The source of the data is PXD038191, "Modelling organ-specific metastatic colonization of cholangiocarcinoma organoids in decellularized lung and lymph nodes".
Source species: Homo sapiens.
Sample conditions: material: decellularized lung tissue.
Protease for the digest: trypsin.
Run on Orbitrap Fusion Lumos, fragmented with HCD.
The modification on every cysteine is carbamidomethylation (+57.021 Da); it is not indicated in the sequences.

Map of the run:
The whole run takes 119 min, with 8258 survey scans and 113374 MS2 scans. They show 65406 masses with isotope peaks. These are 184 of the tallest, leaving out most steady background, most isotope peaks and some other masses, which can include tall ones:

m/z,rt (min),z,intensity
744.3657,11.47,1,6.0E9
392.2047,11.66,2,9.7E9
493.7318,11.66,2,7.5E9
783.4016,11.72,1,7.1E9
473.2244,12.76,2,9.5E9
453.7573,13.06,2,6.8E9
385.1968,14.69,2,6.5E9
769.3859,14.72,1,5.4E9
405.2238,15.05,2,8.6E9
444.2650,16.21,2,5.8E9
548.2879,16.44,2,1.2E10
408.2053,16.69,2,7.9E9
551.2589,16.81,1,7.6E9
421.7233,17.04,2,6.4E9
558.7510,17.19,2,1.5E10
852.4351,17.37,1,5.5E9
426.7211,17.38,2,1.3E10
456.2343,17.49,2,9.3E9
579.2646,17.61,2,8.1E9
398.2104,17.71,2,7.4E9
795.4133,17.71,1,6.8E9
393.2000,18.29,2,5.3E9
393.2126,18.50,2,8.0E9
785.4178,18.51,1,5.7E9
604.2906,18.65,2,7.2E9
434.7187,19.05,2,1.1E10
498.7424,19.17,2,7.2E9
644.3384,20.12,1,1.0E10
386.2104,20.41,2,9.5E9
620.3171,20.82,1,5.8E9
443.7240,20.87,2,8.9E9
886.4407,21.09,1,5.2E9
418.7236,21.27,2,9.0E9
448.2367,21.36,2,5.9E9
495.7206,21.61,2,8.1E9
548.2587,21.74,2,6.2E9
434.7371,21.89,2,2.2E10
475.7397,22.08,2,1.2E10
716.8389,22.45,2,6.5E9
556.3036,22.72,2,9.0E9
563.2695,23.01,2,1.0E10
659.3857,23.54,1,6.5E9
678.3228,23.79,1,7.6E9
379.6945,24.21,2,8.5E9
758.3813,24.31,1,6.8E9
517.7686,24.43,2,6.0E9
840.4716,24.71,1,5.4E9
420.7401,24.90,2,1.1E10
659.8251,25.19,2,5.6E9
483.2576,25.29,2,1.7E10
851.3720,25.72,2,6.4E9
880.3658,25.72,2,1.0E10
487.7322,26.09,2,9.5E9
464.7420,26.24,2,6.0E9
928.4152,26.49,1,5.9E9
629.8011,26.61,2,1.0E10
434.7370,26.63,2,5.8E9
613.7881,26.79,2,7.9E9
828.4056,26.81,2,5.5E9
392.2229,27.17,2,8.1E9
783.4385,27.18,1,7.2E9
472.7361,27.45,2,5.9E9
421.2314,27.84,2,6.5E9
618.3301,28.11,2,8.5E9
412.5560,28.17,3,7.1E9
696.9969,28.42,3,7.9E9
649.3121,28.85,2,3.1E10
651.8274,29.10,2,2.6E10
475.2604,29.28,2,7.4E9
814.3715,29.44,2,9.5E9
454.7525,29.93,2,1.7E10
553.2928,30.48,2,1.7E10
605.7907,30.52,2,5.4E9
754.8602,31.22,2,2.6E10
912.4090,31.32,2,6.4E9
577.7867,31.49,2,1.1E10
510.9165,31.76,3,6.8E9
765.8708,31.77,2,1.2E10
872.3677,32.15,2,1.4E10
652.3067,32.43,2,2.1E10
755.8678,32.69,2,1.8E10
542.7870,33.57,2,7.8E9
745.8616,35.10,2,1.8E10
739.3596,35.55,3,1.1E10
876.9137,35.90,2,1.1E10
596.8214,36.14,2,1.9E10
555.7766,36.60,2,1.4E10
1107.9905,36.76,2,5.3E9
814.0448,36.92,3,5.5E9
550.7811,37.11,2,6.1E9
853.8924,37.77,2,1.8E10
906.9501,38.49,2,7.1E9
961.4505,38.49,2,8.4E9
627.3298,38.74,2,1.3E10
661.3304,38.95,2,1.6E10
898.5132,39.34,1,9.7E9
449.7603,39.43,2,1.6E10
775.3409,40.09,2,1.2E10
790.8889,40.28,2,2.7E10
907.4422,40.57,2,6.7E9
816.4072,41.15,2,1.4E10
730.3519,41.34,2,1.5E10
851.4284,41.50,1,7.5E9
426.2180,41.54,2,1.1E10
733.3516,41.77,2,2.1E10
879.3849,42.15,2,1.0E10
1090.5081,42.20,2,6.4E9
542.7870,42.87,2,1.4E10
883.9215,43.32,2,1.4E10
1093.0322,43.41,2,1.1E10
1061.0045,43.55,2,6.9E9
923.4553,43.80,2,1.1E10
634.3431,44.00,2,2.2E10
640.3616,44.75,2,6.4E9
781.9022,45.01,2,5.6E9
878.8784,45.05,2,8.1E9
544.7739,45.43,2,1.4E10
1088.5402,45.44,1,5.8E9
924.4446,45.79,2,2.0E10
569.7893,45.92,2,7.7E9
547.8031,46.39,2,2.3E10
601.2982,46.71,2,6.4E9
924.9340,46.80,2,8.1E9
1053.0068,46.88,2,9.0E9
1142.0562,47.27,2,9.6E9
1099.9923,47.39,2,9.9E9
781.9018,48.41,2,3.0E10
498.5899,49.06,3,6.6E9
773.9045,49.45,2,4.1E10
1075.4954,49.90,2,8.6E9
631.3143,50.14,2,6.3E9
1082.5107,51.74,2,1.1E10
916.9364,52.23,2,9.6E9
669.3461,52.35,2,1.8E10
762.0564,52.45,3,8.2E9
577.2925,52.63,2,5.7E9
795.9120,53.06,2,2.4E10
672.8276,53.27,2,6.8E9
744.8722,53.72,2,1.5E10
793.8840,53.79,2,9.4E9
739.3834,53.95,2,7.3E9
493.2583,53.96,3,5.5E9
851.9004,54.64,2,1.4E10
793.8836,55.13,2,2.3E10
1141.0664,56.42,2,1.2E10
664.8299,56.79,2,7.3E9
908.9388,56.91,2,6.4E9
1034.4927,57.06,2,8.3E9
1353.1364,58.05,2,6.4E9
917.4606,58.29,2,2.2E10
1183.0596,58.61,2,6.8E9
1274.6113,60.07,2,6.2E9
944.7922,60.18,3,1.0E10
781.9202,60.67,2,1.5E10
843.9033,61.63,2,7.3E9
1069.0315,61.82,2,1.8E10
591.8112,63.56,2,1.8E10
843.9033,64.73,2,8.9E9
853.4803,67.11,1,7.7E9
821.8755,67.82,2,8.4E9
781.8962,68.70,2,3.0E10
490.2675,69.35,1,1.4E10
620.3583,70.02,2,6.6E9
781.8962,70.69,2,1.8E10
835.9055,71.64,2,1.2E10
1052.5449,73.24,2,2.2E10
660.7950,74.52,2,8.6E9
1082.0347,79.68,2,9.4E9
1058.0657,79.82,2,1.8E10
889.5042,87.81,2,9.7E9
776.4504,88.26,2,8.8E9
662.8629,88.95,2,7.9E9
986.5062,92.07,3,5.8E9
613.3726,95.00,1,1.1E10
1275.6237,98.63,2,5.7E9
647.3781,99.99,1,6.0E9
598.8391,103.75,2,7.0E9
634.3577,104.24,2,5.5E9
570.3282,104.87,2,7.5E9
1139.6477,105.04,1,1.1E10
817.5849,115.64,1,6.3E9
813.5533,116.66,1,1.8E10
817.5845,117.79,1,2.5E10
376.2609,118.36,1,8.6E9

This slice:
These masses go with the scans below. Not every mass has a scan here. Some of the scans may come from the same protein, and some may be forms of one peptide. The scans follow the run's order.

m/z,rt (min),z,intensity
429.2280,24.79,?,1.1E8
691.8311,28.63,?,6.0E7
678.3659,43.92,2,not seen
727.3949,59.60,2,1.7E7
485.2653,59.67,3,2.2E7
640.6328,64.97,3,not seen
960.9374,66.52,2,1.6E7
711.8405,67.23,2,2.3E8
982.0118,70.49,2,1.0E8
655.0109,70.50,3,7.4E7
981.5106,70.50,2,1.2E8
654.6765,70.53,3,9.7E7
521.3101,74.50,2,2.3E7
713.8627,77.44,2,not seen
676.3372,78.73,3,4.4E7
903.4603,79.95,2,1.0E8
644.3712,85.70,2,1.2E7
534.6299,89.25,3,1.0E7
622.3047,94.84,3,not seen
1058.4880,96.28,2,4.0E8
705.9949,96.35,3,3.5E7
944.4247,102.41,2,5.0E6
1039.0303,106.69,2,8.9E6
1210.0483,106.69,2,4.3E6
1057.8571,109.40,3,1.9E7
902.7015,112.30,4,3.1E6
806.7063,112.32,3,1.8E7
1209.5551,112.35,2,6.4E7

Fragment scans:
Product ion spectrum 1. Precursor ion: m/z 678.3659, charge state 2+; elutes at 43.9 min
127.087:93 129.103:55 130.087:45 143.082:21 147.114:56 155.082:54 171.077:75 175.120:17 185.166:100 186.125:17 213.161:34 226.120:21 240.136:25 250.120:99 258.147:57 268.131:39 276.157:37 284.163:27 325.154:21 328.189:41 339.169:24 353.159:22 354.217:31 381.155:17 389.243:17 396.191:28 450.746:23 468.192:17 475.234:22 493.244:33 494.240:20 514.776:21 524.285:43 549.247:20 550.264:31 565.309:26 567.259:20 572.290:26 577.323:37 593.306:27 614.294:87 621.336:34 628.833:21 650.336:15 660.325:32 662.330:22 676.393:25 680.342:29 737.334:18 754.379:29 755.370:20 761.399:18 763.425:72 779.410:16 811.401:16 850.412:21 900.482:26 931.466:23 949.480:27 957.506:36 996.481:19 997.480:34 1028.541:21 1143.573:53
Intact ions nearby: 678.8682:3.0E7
Assigned peaks: {"129.103": "y1-H2O", "130.087": "y1-NH3", "147.114": "y1", "185.166": "a2", "213.161": "b2", "258.147": "y2-H2O", "276.157": "y2", "328.189": "b3", "353.159": "internal AGHS", "381.155": "internal DAGH", "389.243": "y3", "450.746": "y8^2", "514.776": "y10^2", "565.309": "a6", "572.290": "y11^2", "577.323": "y5", "593.306": "b6", "628.833": "y12^2", "662.330": "b7-H2O", "676.393": "y6", "680.342": "b7", "761.399": "b8-H2O", "763.425": "y7", "779.410": "b8", "900.482": "y8", "949.480": "b10-H2O", "957.506": "y9", "1028.541": "y10", "1143.573": "y11"}
Best candidate: VLDAGHSVSTLEK
Confidence in the match: 0.99

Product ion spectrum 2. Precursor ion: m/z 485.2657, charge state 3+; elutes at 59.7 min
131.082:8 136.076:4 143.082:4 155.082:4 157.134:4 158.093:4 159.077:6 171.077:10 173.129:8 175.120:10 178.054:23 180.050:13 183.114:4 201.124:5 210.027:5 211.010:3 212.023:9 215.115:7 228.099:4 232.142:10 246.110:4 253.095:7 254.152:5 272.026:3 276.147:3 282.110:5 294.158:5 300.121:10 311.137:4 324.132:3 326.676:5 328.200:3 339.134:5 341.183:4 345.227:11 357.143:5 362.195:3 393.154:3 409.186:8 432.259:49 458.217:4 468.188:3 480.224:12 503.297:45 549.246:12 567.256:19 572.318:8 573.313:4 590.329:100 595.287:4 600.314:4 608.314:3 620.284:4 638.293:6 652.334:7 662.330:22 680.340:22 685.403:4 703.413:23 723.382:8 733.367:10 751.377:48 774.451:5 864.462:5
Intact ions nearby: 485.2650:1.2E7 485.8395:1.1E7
Assigned peaks: {"131.082": "internal AS-CO", "158.093": "y1-NH3", "159.077": "internal AS", "173.129": "internal SL-CO", "175.120": "y1", "183.114": "internal SL-H2O", "201.124": "internal SL", "215.115": "y2-NH3", "228.099": "internal SAS-H2O", "232.142": "y2", "246.110": "internal SAS", "253.095": "internal HN[Deamidated]", "276.147": "b3-H2O", "294.158": "b3", "324.132": "internal HN[Deamidated]A", "328.200": "y3-NH3", "345.227": "y3", "409.186": "b4", "432.259": "y4", "480.224": "b5", "503.297": "y5", "549.246": "b6-H2O", "567.256": "b6", "572.318": "y6-H2O", "590.329": "y6", "662.330": "b7-H2O", "680.340": "b7", "685.403": "y7-H2O", "703.413": "y7", "723.382": "a8", "733.367": "b8-H2O", "751.377": "b8", "774.451": "y8", "864.462": "b9"}
Best candidate: GVHN[Deamidated]ASLALSASIGR
Confidence in the match: 0.99

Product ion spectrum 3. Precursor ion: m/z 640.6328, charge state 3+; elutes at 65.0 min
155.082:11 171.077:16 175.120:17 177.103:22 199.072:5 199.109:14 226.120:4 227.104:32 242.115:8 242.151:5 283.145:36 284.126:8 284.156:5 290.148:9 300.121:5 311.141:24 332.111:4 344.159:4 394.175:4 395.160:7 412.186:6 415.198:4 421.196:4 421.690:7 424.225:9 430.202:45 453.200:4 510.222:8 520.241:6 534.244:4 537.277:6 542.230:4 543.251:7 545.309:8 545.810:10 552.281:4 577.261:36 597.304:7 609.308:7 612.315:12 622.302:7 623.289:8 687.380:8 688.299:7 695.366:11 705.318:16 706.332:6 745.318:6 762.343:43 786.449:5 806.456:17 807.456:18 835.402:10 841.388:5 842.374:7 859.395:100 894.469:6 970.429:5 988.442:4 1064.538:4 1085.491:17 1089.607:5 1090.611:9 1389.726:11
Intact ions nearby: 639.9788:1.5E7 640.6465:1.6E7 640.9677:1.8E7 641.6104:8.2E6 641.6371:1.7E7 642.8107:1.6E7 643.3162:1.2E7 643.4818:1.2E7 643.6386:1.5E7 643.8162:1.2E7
Assigned peaks: {"155.082": "internal GP", "175.120": "y1", "199.109": "internal PE-CO", "227.104": "internal PE", "242.151": "internal LQ", "283.145": "a2", "284.126": "internal GPE", "290.148": "y2", "311.141": "b2", "344.159": "y6-H2O^2", "412.186": "internal QGPE", "421.196": "y8-H2O^2", "421.690": "y8-NH3^2", "424.225": "b3", "430.202": "y8^2", "453.200": "internal PEPE", "520.241": "y4", "534.244": "y10-H2O^2", "543.251": "y10^2", "552.281": "b4", "577.261": "y5", "609.308": "b5", "688.299": "y6-NH3", "705.318": "y6", "745.318": "y7-NH3", "762.343": "y7", "835.402": "b7", "841.388": "y8-H2O", "842.374": "y8-NH3", "859.395": "y8", "970.429": "y9-H2O", "988.442": "y9", "1085.491": "y10"}
Best candidate: FYLQGPEPEPGQGTEDR
Confidence in the match: 0.99

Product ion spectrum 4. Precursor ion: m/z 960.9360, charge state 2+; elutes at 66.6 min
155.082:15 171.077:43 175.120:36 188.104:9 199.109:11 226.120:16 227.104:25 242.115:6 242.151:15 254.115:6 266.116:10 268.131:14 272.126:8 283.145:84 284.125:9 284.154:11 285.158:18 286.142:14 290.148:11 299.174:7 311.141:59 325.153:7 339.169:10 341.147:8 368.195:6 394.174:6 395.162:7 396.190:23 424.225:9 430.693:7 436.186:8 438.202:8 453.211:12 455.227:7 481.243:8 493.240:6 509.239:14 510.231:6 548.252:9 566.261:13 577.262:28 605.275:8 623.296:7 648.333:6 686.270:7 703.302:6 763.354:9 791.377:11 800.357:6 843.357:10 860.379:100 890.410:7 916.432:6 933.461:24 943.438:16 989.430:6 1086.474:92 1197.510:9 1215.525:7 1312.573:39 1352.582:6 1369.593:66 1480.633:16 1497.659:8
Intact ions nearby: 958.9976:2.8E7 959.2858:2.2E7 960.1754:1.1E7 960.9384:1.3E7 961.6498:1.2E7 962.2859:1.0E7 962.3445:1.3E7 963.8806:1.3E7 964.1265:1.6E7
Compared with scan 3, the neutral mass is about 0.98 Da heavier. Shared peaks include that scan's b2, b3, y1, y2 and y5. Shifted by that mass, divided by the ion's charge: scan 3's y8 to 860.379, y8^2 to 430.693, y9 to 989.430, y10 to 1086.474.
Assigned peaks: {"155.082": "internal GP", "175.120": "y1", "199.109": "internal PE-CO", "227.104": "internal PE", "242.151": "internal LQ", "266.116": "internal GPE-H2O", "283.145": "a2", "284.125": "internal GPE", "290.148": "y2", "299.174": "internal LQG", "311.141": "b2", "341.147": "internal PGQ[Deamidated]G", "424.225": "b3", "430.693": "y8^2", "577.262": "y5", "843.357": "y8-NH3", "860.379": "y8", "989.430": "y9", "1086.474": "y10", "1197.510": "y11-H2O", "1215.525": "y11", "1312.573": "y12", "1369.593": "y13", "1480.633": "y14-NH3", "1497.659": "y14"}
Best candidate: FYLQGPEPEPGQ[Deamidated]GTEDR
Confidence in the match: 0.95

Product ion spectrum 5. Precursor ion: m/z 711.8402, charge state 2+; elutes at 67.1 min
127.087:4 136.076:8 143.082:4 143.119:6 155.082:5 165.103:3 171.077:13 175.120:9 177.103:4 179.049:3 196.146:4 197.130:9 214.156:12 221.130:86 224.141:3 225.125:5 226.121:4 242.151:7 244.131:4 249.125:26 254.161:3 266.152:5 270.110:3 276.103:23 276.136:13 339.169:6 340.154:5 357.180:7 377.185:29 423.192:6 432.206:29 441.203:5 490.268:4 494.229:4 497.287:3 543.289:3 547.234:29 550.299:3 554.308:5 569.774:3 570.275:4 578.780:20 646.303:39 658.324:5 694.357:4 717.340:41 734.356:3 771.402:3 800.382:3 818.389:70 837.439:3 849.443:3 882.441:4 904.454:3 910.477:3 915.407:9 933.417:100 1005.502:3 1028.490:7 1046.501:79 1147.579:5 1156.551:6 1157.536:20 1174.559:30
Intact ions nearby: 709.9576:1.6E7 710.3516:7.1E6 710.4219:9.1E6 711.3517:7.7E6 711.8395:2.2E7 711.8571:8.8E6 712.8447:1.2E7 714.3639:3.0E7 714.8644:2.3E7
Assigned peaks: {"179.049": "y1", "214.156": "internal QL-CO", "221.130": "a2", "242.151": "internal QL", "249.125": "b2", "254.161": "internal RP", "276.103": "y2", "276.136": "internal FQ", "357.180": "internal QLD", "377.185": "b3", "432.206": "y3", "490.268": "b4", "547.234": "y4", "578.780": "y10-H2O^2", "646.303": "y5", "717.340": "y6", "800.382": "y7-H2O", "818.389": "y7", "915.407": "y8-H2O", "933.417": "y8", "1028.490": "y9-H2O", "1046.501": "y9", "1147.579": "b10", "1156.551": "y10-H2O", "1157.536": "y10-NH3", "1174.559": "y10"}
Best candidate: TFQLDTAVDRPC
Confidence in the match: 0.99

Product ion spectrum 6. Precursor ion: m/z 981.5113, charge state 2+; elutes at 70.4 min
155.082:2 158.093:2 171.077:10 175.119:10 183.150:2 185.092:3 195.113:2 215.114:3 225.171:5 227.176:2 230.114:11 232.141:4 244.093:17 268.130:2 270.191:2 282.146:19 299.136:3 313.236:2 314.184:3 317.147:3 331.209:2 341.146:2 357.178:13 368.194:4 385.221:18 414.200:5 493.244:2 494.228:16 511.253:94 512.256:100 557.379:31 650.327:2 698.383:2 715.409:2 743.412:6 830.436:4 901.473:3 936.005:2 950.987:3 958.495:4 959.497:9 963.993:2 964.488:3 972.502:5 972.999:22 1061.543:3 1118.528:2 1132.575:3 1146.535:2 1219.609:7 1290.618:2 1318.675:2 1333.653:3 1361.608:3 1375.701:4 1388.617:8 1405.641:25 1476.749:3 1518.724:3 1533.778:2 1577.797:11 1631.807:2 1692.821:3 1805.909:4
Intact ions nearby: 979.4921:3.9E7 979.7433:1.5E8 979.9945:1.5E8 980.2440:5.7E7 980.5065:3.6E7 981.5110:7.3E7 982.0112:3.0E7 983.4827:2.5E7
Assigned peaks: {"158.093": "y1-NH3", "175.119": "y1", "215.114": "y2-NH3", "232.141": "y2", "270.191": "b2", "314.184": "y3-NH3", "331.209": "y3", "368.194": "b3-NH3", "385.221": "b3", "557.379": "y5", "715.409": "a7", "743.412": "b7", "830.436": "b8", "901.473": "b9", "958.495": "b10", "972.502": "parent-H2O^2", "972.999": "parent-NH3^2", "1061.543": "y10", "1118.528": "b11", "1132.575": "y11", "1219.609": "y12", "1290.618": "b13", "1318.675": "y13", "1375.701": "y14", "1388.617": "b14-NH3", "1405.641": "b14", "1476.749": "y15", "1518.724": "b15", "1577.797": "y16", "1631.807": "b16", "1692.821": "y17", "1805.909": "y18"}
Best candidate: RLN[Deamidated]TTGVSAGCTADLLVGR
Confidence in the match: 0.99

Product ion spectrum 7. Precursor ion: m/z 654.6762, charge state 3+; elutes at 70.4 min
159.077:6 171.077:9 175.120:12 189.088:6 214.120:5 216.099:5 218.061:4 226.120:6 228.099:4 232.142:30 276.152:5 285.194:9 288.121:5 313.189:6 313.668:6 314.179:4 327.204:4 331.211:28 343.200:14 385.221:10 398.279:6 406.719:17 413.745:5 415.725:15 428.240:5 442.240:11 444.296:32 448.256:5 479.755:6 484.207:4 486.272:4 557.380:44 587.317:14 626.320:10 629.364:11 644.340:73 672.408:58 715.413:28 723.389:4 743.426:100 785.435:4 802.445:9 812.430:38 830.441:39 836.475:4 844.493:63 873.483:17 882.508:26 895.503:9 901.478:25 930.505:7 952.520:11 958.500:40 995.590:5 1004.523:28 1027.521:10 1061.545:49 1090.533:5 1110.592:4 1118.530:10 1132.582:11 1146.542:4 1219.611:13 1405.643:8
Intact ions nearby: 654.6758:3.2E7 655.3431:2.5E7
Same neutral mass as scan 6, in a different charge state and at about the same time. The peaks in common include that scan's b14, y1, y2, y3, y5, y10, y11 and y12.
Assigned peaks: {"159.077": "internal TG", "175.120": "y1", "216.099": "internal SAG", "218.061": "internal GC", "232.142": "y2", "288.121": "internal TAD", "313.668": "b6-H2O^2", "331.211": "y3", "385.221": "b3", "406.719": "b8-H2O^2", "413.745": "y8-H2O^2", "415.725": "b8^2", "442.240": "b9-H2O^2", "444.296": "y4", "479.755": "b10^2", "486.272": "b4", "557.380": "y5", "587.317": "b5", "644.340": "b6", "672.408": "y6", "802.445": "a8", "812.430": "b8-H2O", "830.441": "b8", "844.493": "y8", "873.483": "a9", "901.478": "b9", "930.505": "a10", "958.500": "b10", "1004.523": "y9", "1061.545": "y10", "1090.533": "a11", "1118.530": "b11", "1132.582": "y11", "1219.611": "y12", "1405.643": "b14"}
Best candidate: RLN[Deamidated]TTGVSAGCTADLLVGR
Confidence in the match: 0.98

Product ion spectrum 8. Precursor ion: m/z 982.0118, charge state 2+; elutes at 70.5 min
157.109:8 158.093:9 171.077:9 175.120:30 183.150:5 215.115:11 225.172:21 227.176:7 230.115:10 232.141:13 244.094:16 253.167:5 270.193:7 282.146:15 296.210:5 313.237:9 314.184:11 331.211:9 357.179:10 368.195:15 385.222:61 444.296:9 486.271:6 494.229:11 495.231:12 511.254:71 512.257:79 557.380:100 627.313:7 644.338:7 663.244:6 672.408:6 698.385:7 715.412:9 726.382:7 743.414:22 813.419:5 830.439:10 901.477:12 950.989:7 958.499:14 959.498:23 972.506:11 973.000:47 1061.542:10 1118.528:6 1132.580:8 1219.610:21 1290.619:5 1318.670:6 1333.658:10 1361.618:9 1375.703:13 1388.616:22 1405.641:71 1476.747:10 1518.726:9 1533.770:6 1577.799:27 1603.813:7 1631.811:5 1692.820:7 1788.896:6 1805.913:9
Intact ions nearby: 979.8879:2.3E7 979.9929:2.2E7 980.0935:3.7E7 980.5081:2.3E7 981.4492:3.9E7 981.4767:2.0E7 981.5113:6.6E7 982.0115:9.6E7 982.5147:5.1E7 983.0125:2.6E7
Assigned peaks: {"157.109": "y1-H2O", "158.093": "y1-NH3", "175.120": "y1", "215.115": "y2-NH3", "227.176": "internal LL", "232.141": "y2", "253.167": "b2-NH3", "270.193": "b2", "314.184": "y3-NH3", "331.211": "y3", "368.195": "b3-NH3", "385.222": "b3", "444.296": "y4", "486.271": "b4", "557.380": "y5", "627.313": "b6-NH3", "644.338": "b6", "672.408": "y6", "715.412": "a7", "726.382": "b7-NH3", "743.414": "b7", "813.419": "b8-NH3", "830.439": "b8", "901.477": "b9", "958.499": "b10", "959.498": "b10 13C", "972.506": "parent-H2O^2", "973.000": "parent-NH3^2", "1061.542": "y10", "1118.528": "b11", "1132.580": "y11", "1219.610": "y12", "1290.619": "b13", "1375.703": "y14", "1388.616": "b14-NH3", "1405.641": "b14", "1476.747": "y15", "1518.726": "b15", "1577.799": "y16", "1603.813": "a16", "1631.811": "b16", "1692.820": "y17", "1788.896": "y18-NH3", "1805.913": "y18"}
Best candidate: RLN[Deamidated]TTGVSAGCTADLLVGR picked at isotope +1
Confidence in the match: 0.90

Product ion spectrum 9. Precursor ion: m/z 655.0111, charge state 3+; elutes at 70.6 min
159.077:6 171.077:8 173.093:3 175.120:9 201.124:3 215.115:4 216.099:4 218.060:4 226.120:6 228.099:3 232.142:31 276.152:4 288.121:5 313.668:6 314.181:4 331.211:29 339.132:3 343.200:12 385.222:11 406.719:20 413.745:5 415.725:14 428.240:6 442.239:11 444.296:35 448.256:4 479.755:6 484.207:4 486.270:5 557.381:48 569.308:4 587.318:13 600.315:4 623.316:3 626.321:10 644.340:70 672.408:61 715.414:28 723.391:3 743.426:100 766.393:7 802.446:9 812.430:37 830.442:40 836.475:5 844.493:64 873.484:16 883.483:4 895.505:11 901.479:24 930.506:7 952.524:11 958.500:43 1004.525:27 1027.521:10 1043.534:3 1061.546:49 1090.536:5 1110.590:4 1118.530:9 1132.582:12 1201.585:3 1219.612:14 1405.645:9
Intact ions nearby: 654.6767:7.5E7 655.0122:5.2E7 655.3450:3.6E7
Assigned peaks: {"159.077": "internal TG", "173.093": "internal TA", "175.120": "y1", "215.115": "y2-NH3", "216.099": "internal SAG", "218.060": "internal GC", "232.142": "y2", "288.121": "internal TAD", "313.668": "b6-H2O^2", "314.181": "y3-NH3", "331.211": "y3", "385.222": "b3", "406.719": "b8-H2O^2", "413.745": "y8-H2O^2", "415.725": "b8^2", "442.239": "b9-H2O^2", "444.296": "y4", "479.755": "b10^2", "486.270": "b4", "557.381": "y5", "569.308": "b5-H2O", "587.318": "b5", "644.340": "b6", "672.408": "y6", "802.446": "a8", "812.430": "b8-H2O", "830.442": "b8", "844.493": "y8", "873.484": "a9", "901.479": "b9", "930.506": "a10", "958.500": "b10", "1004.525": "y9", "1043.534": "y10-H2O", "1061.546": "y10", "1090.536": "a11", "1118.530": "b11", "1132.582": "y11", "1219.612": "y12", "1405.645": "b14"}
Best candidate: RLN[Deamidated]TTGVSAGCTADLLVGR picked at isotope +1
Confidence in the match: 0.90

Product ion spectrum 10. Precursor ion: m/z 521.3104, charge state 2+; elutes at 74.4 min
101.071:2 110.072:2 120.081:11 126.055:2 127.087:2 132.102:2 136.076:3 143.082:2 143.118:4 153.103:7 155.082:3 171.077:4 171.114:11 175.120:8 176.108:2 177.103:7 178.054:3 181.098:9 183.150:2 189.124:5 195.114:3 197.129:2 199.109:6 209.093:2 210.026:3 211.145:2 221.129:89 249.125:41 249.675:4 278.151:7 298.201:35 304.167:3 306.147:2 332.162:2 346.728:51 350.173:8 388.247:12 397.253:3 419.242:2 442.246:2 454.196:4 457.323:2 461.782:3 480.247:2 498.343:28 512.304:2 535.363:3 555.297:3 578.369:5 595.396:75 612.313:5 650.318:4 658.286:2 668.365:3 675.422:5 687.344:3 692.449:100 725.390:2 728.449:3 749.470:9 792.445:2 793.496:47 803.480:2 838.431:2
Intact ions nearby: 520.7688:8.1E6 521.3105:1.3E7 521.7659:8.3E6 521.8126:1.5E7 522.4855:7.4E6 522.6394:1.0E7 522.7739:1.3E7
Assigned peaks: {"120.081": "imm F", "171.114": "internal TP-CO", "175.120": "y1", "181.098": "internal TP-H2O", "183.150": "internal PL-CO", "195.114": "internal PP", "199.109": "internal TP", "211.145": "internal PL", "221.129": "a2", "249.125": "b2", "249.675": "y4^2", "298.201": "y5^2", "332.162": "b3-H2O", "346.728": "y6^2", "350.173": "b3", "388.247": "y7-H2O^2", "397.253": "y7^2", "461.782": "y8-H2O^2", "498.343": "y4", "512.304": "parent-H2O^2", "578.369": "y5-NH3", "595.396": "y5", "675.422": "y6-NH3", "692.449": "y6", "793.496": "y7"}
Best candidate: TFTPPPLLR
Confidence in the match: 0.99

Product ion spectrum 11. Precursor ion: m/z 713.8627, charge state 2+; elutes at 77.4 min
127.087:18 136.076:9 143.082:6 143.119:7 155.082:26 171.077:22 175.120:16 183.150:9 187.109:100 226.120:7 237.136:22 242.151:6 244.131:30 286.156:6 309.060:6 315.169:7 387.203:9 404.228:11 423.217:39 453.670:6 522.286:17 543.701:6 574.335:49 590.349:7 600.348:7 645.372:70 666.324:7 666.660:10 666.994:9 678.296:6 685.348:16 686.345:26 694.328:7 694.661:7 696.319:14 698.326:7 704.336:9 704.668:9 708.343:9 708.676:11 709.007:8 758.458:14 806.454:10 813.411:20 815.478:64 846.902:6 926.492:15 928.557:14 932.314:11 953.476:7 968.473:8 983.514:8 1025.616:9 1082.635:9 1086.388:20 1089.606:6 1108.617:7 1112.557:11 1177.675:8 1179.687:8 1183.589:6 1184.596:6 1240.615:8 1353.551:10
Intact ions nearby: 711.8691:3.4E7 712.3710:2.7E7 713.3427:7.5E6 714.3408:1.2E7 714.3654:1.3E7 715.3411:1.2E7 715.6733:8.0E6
Assigned peaks: {"136.076": "imm Y", "187.109": "y2", "226.120": "y3-H2O", "237.136": "b2", "244.131": "y3", "315.169": "y4", "423.217": "b3", "522.286": "b4", "685.348": "b5", "813.411": "b6", "926.492": "b7", "983.514": "b8", "1112.557": "b9", "1183.589": "b10", "1184.596": "b10 13C", "1240.615": "b11"}
Best candidate: VHWVYQLGEAGPA
Confidence in the match: 0.99

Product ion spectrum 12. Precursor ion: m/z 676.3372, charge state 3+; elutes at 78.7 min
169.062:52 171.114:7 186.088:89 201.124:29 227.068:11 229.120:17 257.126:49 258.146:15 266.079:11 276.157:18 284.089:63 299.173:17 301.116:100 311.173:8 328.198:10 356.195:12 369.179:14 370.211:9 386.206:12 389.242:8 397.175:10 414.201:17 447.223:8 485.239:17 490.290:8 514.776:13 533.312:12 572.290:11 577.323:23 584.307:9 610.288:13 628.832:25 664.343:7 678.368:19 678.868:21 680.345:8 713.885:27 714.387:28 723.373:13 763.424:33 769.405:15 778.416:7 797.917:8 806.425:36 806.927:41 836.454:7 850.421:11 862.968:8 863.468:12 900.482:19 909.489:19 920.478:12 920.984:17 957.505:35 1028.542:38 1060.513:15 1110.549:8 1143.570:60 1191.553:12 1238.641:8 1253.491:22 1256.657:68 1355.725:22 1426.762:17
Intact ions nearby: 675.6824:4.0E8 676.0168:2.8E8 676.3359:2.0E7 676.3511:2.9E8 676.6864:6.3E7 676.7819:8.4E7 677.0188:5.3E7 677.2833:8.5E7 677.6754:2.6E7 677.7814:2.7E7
Assigned peaks: {"169.062": "b2-NH3", "171.114": "internal LG", "186.088": "b2", "201.124": "internal DL-CO", "229.120": "internal DL", "258.146": "y2-H2O", "276.157": "y2", "284.089": "b3-NH3", "301.116": "b3", "386.206": "a4", "389.242": "y3", "397.175": "b4-NH3", "414.201": "b4", "490.290": "y4", "514.776": "y10^2", "572.290": "y11^2", "577.323": "y5", "628.832": "y12^2", "678.368": "y13^2", "678.868": "y13^2 13C", "713.885": "y14^2", "714.387": "y14^2 13C", "763.424": "y7", "769.405": "y15-H2O^2", "797.917": "y16-H2O^2", "863.468": "y17^2", "900.482": "y8", "957.505": "y9", "1028.542": "y10", "1143.570": "y11", "1238.641": "y12-H2O", "1256.657": "y12", "1355.725": "y13", "1426.762": "y14"}
Best candidate: GQDLGQ[Deamidated]AVLDAGHSVSTLEK picked at isotope +1
Confidence in the match: 0.90

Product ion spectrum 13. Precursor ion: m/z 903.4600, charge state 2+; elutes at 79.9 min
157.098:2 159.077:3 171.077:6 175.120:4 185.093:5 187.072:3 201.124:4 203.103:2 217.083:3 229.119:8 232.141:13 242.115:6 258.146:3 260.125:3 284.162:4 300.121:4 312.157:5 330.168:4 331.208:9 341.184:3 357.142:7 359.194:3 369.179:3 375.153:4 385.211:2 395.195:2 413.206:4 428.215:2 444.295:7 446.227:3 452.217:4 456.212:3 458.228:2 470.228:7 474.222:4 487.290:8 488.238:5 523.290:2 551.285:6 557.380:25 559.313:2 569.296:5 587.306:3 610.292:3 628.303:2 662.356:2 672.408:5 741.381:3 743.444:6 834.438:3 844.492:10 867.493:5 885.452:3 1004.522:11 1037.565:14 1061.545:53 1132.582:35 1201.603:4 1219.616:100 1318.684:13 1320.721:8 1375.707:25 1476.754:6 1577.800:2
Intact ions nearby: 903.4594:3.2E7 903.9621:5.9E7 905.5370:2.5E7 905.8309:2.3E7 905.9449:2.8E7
Relative to scan 7, this peptide measures about 156.10 Da lighter. Recurring here: scan 7's y4, y5, y6, y8, y9, y10, y11 and y12. Moved by the same mass: that scan's b3 to 229.119 (b2 here), b4 to 330.168 (b3 here), b6 to 488.238 (b5 here).
Assigned peaks: {"157.098": "internal GV", "159.077": "internal TG", "175.120": "y1", "185.093": "internal TT-H2O", "187.072": "internal AD", "201.124": "a2", "203.103": "internal TT", "217.083": "internal N[Deamidated]T", "229.119": "b2", "232.141": "y2", "242.115": "internal TTG-H2O", "258.146": "internal TGV", "260.125": "internal TTG", "312.157": "b3-H2O", "330.168": "b3", "331.208": "y3", "359.194": "internal TTGV", "375.153": "internal N[Deamidated]TTG", "413.206": "b4-H2O", "444.295": "y4", "470.228": "b5-H2O", "488.238": "b5", "557.380": "y5", "559.313": "a6", "569.296": "b6-H2O", "587.306": "b6", "672.408": "y6", "743.444": "y7", "844.492": "y8", "1004.522": "y9", "1061.545": "y10", "1132.582": "y11", "1201.603": "y12-H2O", "1219.616": "y12", "1318.684": "y13", "1375.707": "y14", "1476.754": "y15", "1577.800": "y16"}
Best candidate: LN[Deamidated]TTGVSAGCTADLLVGR
Confidence in the match: 0.98

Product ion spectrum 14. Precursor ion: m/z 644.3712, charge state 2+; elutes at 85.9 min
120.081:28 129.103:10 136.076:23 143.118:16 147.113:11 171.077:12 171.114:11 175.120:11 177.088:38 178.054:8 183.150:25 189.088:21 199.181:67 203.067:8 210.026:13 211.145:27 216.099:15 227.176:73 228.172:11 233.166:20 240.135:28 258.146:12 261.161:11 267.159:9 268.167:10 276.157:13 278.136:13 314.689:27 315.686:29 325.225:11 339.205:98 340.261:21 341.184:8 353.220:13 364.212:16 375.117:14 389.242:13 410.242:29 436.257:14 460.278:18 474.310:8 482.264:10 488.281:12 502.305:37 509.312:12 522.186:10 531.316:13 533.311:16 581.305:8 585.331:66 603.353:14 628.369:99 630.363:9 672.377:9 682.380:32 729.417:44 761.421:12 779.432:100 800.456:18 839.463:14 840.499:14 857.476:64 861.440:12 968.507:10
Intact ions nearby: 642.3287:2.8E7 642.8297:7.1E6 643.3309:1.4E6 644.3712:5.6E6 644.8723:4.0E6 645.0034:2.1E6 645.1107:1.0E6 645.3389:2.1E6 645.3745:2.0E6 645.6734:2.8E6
Assigned peaks: {"143.118": "a2", "171.114": "b2", "177.088": "y2", "268.167": "b3", "278.136": "y3", "339.205": "internal PLQ", "436.257": "internal PLQP", "502.305": "internal PPPPL", "509.312": "b5", "533.311": "internal PLQPP", "585.331": "y6", "603.353": "internal PPPPLT", "630.363": "internal PLQPPP", "682.380": "y7", "761.421": "y8-H2O", "779.432": "y8"}
Best candidate: AVPLQPPPPLTSA
Confidence in the match: 0.99

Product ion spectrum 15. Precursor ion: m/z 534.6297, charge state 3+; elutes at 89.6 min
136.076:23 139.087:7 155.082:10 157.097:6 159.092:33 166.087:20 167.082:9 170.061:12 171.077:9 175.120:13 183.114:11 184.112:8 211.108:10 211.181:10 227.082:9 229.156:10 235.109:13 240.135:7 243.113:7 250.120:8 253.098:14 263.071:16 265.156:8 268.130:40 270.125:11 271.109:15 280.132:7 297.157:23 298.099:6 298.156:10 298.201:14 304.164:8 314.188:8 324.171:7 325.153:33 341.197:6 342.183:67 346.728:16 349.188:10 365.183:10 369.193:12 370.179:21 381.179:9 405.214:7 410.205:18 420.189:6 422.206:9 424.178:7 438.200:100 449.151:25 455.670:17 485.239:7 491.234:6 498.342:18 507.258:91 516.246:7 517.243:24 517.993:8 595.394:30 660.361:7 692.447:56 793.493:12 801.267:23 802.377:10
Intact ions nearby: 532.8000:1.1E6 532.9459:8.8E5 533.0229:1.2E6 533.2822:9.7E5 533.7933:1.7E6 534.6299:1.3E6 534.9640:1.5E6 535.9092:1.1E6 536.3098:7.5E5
Compared with scan 10, the neutral mass is about 560.26 Da heavier. The peaks in common include scan 10's y1, y4, y5, y5^2, y6, y6^2 and y7.
Assigned peaks: {"136.076": "imm Y", "139.087": "b2-H2O", "157.097": "b2", "175.120": "y1", "298.201": "y5^2", "346.728": "y6^2", "498.342": "y4", "595.394": "y5", "692.447": "y6", "793.493": "y7"}
Best candidate: VGGYPSTFTPPPLLR
Confidence in the match: 0.90

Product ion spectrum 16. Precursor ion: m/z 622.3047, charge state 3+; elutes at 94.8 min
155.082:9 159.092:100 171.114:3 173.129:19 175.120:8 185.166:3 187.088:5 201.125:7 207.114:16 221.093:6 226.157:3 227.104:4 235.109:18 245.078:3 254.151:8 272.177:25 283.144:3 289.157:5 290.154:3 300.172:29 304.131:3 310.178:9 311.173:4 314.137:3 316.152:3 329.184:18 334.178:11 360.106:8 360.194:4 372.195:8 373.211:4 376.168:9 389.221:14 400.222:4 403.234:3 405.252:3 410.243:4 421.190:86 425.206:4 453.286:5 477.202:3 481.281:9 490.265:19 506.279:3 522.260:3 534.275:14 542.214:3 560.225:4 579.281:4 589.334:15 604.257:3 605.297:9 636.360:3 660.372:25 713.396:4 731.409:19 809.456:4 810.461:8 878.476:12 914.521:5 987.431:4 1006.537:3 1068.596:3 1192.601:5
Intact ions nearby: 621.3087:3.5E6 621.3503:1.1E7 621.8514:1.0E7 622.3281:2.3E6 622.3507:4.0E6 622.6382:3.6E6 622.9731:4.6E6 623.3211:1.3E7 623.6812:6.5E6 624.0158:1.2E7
Assigned peaks: {"173.129": "a2", "175.120": "y1", "201.125": "b2", "290.154": "internal FAA", "316.152": "b3", "329.184": "internal AAVS", "360.106": "internal DED", "389.221": "internal FAAV", "403.234": "y3", "490.265": "y4", "542.214": "b5-H2O", "560.225": "b5", "589.334": "y5", "660.372": "y6", "713.396": "y7-H2O", "731.409": "y7", "878.476": "y8", "987.431": "b9", "1006.537": "y9", "1192.601": "y11"}
Best candidate: SIDEDIGEQFAAVSLDR
Confidence in the match: 0.99

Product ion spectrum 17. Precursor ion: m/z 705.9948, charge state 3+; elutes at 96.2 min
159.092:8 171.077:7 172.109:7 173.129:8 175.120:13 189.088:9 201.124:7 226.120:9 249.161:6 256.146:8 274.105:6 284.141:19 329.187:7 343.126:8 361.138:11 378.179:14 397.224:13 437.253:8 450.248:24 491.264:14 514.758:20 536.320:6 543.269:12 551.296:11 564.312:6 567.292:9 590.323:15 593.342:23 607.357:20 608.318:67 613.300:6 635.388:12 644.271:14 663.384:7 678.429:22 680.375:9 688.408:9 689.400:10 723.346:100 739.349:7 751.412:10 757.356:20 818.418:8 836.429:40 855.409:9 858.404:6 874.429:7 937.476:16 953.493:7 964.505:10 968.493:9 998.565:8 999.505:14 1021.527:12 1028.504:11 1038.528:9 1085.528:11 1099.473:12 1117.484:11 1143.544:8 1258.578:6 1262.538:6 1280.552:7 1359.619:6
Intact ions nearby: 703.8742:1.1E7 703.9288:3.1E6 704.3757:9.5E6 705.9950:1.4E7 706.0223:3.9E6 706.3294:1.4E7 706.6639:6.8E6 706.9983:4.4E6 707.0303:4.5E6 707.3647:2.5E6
Assigned peaks: {"159.092": "imm W", "171.077": "b2-H2O", "175.120": "y1", "189.088": "b2", "256.146": "internal PW-CO", "274.105": "internal TGD", "284.141": "internal PW", "343.126": "b4-H2O", "361.138": "b4", "397.224": "internal PWL", "450.248": "y4", "551.296": "y5", "608.318": "y6", "613.300": "internal PWLTD", "644.271": "b6", "723.346": "y7", "739.349": "b7-H2O", "757.356": "b7", "818.418": "y8-H2O", "836.429": "y8", "858.404": "b8", "1099.473": "b11-H2O", "1117.484": "b11", "1143.544": "y11", "1258.578": "y12", "1262.538": "b12-H2O", "1280.552": "b12", "1359.619": "y13"}
Best candidate: STGDPWLTDGSYLDGTGFAR
Confidence in the match: 0.99
Likely also present: SLQWMAGGTFTGEALQYTR (3+), giving b2 201.124, y4 567.292, y5 680.375, y6 751.412, y8 937.476, y9 1038.528

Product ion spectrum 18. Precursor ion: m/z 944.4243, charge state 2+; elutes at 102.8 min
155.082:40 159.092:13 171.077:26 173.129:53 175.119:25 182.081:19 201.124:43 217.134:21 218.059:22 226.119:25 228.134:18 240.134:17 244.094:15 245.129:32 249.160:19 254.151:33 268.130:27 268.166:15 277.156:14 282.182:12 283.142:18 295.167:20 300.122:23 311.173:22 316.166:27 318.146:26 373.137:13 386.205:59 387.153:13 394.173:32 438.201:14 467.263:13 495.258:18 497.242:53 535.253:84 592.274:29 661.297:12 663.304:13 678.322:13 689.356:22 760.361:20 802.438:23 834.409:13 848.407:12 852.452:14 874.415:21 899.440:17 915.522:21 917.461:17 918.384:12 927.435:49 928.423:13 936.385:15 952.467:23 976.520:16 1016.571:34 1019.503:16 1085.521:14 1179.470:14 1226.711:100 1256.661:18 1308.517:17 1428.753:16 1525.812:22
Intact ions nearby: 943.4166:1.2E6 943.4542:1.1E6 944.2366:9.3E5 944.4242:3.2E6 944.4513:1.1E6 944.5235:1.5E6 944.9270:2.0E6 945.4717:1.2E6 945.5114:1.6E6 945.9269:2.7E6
Assigned peaks: {"182.081": "y1", "218.059": "b2", "277.156": "y2-H2O", "295.167": "y2", "936.385": "b8", "952.467": "y8", "1179.470": "b10", "1308.517": "b11"}
Best candidate: GCIEM[Oxidation]DTLNEEVVSLY
Confidence in the match: 0.80
Close rivals: something unlisted 0.20

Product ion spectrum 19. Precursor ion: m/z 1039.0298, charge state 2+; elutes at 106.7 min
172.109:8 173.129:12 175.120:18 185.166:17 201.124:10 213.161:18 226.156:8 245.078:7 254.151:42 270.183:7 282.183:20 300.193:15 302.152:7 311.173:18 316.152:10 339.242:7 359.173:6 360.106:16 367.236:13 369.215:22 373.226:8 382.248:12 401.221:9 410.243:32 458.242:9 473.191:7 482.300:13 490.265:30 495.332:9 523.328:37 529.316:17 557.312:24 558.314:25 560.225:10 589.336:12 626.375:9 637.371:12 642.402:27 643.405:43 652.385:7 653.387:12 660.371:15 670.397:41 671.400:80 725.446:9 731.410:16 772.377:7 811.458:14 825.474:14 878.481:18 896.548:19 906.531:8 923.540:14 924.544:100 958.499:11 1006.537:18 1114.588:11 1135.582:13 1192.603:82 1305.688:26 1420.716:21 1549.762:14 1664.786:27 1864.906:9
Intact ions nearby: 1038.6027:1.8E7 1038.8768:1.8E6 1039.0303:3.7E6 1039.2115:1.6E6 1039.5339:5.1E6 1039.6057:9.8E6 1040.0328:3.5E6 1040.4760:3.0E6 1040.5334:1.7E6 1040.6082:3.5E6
Relative to scan 16, the neutral mass is about 212.15 Da heavier. Shared peaks include that scan's y1, y4, y5, y6, y7, y8, y9 and y11. Moved by the same mass: scan 16's b5 to 772.377 (b7 here).
Assigned peaks: {"175.120": "y1", "185.166": "a2", "213.161": "b2", "282.183": "b3-H2O", "300.193": "b3", "316.152": "internal SID", "360.106": "internal DED", "473.191": "internal IDED", "490.265": "y4", "589.336": "y5", "660.371": "y6", "731.410": "y7", "772.377": "b7", "878.481": "y8", "1006.537": "y9", "1135.582": "y10", "1192.603": "y11", "1305.688": "y12", "1420.716": "y13", "1549.762": "y14", "1664.786": "y15", "1864.906": "y17"}
Best candidate: VLSIDEDIGEQFAAVSLDR
Confidence in the match: 0.99

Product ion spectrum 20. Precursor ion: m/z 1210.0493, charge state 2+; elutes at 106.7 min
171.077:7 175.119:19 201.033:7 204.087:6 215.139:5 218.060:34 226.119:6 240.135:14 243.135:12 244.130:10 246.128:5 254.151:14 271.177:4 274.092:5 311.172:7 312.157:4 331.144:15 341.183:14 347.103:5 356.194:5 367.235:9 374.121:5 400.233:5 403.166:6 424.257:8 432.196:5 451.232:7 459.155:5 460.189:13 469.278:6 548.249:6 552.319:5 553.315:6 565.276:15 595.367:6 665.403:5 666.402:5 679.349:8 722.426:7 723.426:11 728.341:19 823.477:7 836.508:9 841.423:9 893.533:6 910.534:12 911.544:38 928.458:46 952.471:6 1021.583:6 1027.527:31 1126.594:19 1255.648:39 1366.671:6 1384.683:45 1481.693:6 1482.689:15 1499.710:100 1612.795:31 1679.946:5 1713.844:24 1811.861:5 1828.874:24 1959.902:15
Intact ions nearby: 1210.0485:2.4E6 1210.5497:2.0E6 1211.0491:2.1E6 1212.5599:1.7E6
Assigned peaks: {"175.119": "y1", "215.139": "internal TL", "218.060": "b2", "243.135": "internal IE", "331.144": "b3", "374.121": "internal N[Deamidated]EE", "403.166": "internal CIE", "432.196": "a4", "451.232": "y3", "460.189": "b4", "548.249": "y4-NH3", "565.276": "y4", "728.341": "y5", "841.423": "y6", "928.458": "y7", "1027.527": "y8", "1126.594": "y9", "1255.648": "y10", "1366.671": "y11-H2O", "1384.683": "y11", "1481.693": "y12-H2O", "1482.689": "y12-NH3", "1499.710": "y12", "1612.795": "y13", "1713.844": "y14", "1828.874": "y15", "1959.902": "y16"}
Best candidate: GCIEMDTLN[Deamidated]EEVVSLYNFER
Confidence in the match: 0.99

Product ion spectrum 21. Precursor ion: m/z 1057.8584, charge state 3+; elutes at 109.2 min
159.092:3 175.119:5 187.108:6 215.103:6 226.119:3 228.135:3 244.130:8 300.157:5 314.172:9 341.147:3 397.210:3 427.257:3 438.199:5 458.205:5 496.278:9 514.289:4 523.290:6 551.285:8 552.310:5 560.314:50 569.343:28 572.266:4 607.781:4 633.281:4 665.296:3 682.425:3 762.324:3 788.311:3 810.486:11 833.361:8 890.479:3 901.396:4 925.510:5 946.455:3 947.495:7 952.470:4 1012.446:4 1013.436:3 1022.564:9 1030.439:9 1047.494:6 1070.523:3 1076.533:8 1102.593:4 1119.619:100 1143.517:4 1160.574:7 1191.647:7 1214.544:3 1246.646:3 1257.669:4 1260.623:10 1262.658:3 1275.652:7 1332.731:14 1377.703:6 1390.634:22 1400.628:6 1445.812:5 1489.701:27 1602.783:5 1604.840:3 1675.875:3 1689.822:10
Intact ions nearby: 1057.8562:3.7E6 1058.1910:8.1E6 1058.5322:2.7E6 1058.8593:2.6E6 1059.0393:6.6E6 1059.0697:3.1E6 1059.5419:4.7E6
Assigned peaks: {"175.119": "y1", "187.108": "b2", "228.135": "y4-NH3^2", "300.157": "internal LAD", "314.172": "internal ELA", "341.147": "internal PDQ", "427.257": "internal LELA", "438.199": "internal PPDQ", "551.285": "internal PPDQL", "552.310": "y5-NH3", "560.314": "y10^2", "569.343": "y5", "682.425": "y6", "788.311": "b7", "810.486": "y7", "901.396": "b8", "925.510": "y8", "1022.564": "y9", "1030.439": "b9", "1102.593": "y10-NH3", "1119.619": "y10", "1143.517": "b10", "1214.544": "b11", "1332.731": "y13", "1400.628": "b13", "1445.812": "y14"}
Best candidate: SVEQDNDLELADAYYLGGVPPDQLPPSLR
Confidence in the match: 0.99

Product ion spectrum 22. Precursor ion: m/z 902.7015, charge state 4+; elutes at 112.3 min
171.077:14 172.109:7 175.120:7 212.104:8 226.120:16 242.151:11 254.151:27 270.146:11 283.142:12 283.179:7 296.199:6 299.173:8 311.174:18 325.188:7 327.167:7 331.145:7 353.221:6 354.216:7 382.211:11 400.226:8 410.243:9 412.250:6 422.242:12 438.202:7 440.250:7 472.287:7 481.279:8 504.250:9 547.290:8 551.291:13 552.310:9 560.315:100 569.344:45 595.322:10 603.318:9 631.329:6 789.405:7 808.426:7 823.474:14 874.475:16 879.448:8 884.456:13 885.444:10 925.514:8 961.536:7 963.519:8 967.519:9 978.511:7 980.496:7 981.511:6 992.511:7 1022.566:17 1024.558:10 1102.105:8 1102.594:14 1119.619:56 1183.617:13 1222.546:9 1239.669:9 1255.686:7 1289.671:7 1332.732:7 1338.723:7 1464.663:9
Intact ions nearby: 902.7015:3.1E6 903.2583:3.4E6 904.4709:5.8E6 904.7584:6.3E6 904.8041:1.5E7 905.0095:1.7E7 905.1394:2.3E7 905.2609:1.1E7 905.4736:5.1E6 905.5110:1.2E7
Assigned peaks: {"175.120": "y1", "242.151": "internal QL", "254.151": "b3-H2O", "311.174": "internal GGVP", "438.202": "internal PPDQ", "472.287": "y4", "504.250": "b5-H2O", "560.315": "y10^2", "569.344": "y5", "603.318": "b6-H2O", "925.514": "y8", "1022.566": "y9", "1102.594": "y10-NH3", "1119.619": "y10", "1332.732": "y13", "1464.663": "b13"}
Best candidate: ATVYSVEQDNDLELADAYYLGGVPPDQLPPSLR picked at isotope +2
Confidence in the match: 0.90

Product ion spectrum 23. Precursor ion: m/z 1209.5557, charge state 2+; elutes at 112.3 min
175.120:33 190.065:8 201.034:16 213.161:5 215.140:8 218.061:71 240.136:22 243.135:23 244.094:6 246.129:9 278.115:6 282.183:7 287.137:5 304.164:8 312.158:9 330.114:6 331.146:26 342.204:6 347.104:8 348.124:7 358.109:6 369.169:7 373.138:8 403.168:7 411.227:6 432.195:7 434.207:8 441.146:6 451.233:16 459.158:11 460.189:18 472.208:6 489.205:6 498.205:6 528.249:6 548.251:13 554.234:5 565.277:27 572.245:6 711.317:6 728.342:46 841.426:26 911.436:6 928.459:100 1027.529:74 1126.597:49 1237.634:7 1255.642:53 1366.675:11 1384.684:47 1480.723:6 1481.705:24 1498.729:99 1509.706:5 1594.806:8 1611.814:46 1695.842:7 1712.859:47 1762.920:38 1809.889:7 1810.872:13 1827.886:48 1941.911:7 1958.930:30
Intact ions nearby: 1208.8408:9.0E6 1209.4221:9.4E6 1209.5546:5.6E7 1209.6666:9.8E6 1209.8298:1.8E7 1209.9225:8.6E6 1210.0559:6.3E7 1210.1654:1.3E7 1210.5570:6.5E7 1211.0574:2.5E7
Relative to scan 20, the neutral mass is about 0.99 Da lighter. Shared peaks include scan 20's y4, y5, y6, y7, y8, y9, y10 and y11. Shifted by that mass: scan 20's y12 to 1498.729, y13 to 1611.814, y14 to 1712.859, y15 to 1827.886, y16 to 1958.930.
Assigned peaks: {"175.120": "y1", "190.065": "a2", "215.140": "internal TL", "218.061": "b2", "243.135": "internal IE", "244.094": "internal NE", "278.115": "internal YN", "287.137": "y2-NH3", "304.164": "y2", "330.114": "internal MDT-H2O", "331.146": "b3", "348.124": "internal MDT", "373.138": "internal NEE", "403.168": "internal CIE", "432.195": "a4", "434.207": "y3-NH3", "451.233": "y3", "460.189": "b4", "472.208": "internal NEEV", "489.205": "internal IEMD", "548.251": "y4-NH3", "565.277": "y4", "711.317": "y5-NH3", "728.342": "y5", "841.426": "y6", "911.436": "y7-NH3", "928.459": "y7", "1027.529": "y8", "1126.597": "y9", "1237.634": "y10-H2O", "1255.642": "y10", "1366.675": "y11-H2O", "1384.684": "y11", "1480.723": "y12-H2O", "1481.705": "y12-NH3", "1498.729": "y12", "1611.814": "y13", "1695.842": "y14-NH3", "1712.859": "y14", "1809.889": "y15-H2O", "1810.872": "y15-NH3", "1827.886": "y15", "1941.911": "y16-NH3", "1958.930": "y16"}
Best candidate: GCIEMDTLNEEVVSLYNFER
Confidence in the match: 0.99

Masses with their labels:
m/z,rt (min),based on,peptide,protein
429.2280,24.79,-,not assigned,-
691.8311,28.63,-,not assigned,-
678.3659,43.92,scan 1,VLDAGHSVSTLEK,LAMA5
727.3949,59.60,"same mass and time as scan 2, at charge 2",GVHN[Deamidated]ASLALSASIGR,LAMA5
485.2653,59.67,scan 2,GVHN[Deamidated]ASLALSASIGR,LAMA5
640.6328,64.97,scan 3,FYLQGPEPEPGQGTEDR,LAMA5
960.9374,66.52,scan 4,FYLQGPEPEPGQ[Deamidated]GTEDR,LAMA5
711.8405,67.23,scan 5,TFQLDTAVDRPC,LAMA5
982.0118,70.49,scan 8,RLN[Deamidated]TTGVSAGCTADLLVGR picked at isotope +1,LAMA5
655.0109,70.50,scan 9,RLN[Deamidated]TTGVSAGCTADLLVGR picked at isotope +1,LAMA5
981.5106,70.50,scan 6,RLN[Deamidated]TTGVSAGCTADLLVGR,LAMA5
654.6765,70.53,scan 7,RLN[Deamidated]TTGVSAGCTADLLVGR,LAMA5
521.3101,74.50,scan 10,TFTPPPLLR,LAMA5
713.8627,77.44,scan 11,VHWVYQLGEAGPA,LAMA5
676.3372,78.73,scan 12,GQDLGQ[Deamidated]AVLDAGHSVSTLEK picked at isotope +1,LAMA5
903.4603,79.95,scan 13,LN[Deamidated]TTGVSAGCTADLLVGR,LAMA5
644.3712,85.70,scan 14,AVPLQPPPPLTSA,LAMA5
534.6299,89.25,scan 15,VGGYPSTFTPPPLLR,LAMA5
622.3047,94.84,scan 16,SIDEDIGEQFAAVSLDR,LAMA5
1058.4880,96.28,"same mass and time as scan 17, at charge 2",STGDPWLTDGSYLDGTGFAR,LAMA5
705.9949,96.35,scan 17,STGDPWLTDGSYLDGTGFAR,LAMA5
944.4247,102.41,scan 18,GCIEM[Oxidation]DTLNEEVVSLY (uncertain),"LAMA5, if the peptide is right"
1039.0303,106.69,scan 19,VLSIDEDIGEQFAAVSLDR,LAMA5
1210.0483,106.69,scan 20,GCIEMDTLN[Deamidated]EEVVSLYNFER,LAMA5
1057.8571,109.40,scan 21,SVEQDNDLELADAYYLGGVPPDQLPPSLR,LAMA5
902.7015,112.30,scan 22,ATVYSVEQDNDLELADAYYLGGVPPDQLPPSLR picked at isotope +2,LAMA5
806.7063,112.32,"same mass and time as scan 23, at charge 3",GCIEMDTLNEEVVSLYNFER,LAMA5
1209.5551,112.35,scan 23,GCIEMDTLNEEVVSLYNFER,LAMA5

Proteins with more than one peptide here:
- Scans 1, 2, 3, 4, 5, 6, 7, 8, 9, 10, 11, 12, 13, 14, 15, 16, 17, 19, 20, 21, 22 and 23: 17 peptides of Laminin subunit alpha-5 (LAMA5, O15230). These scans cover residues 2669-2688, 2704-2718, 2764-2780, 2804-2835, 2878-2892, 2898-2929, 2934-2953, 3011-3023, 3046-3078 and 3105-3123 of its 3695 residues. Scan 18 may belong here too.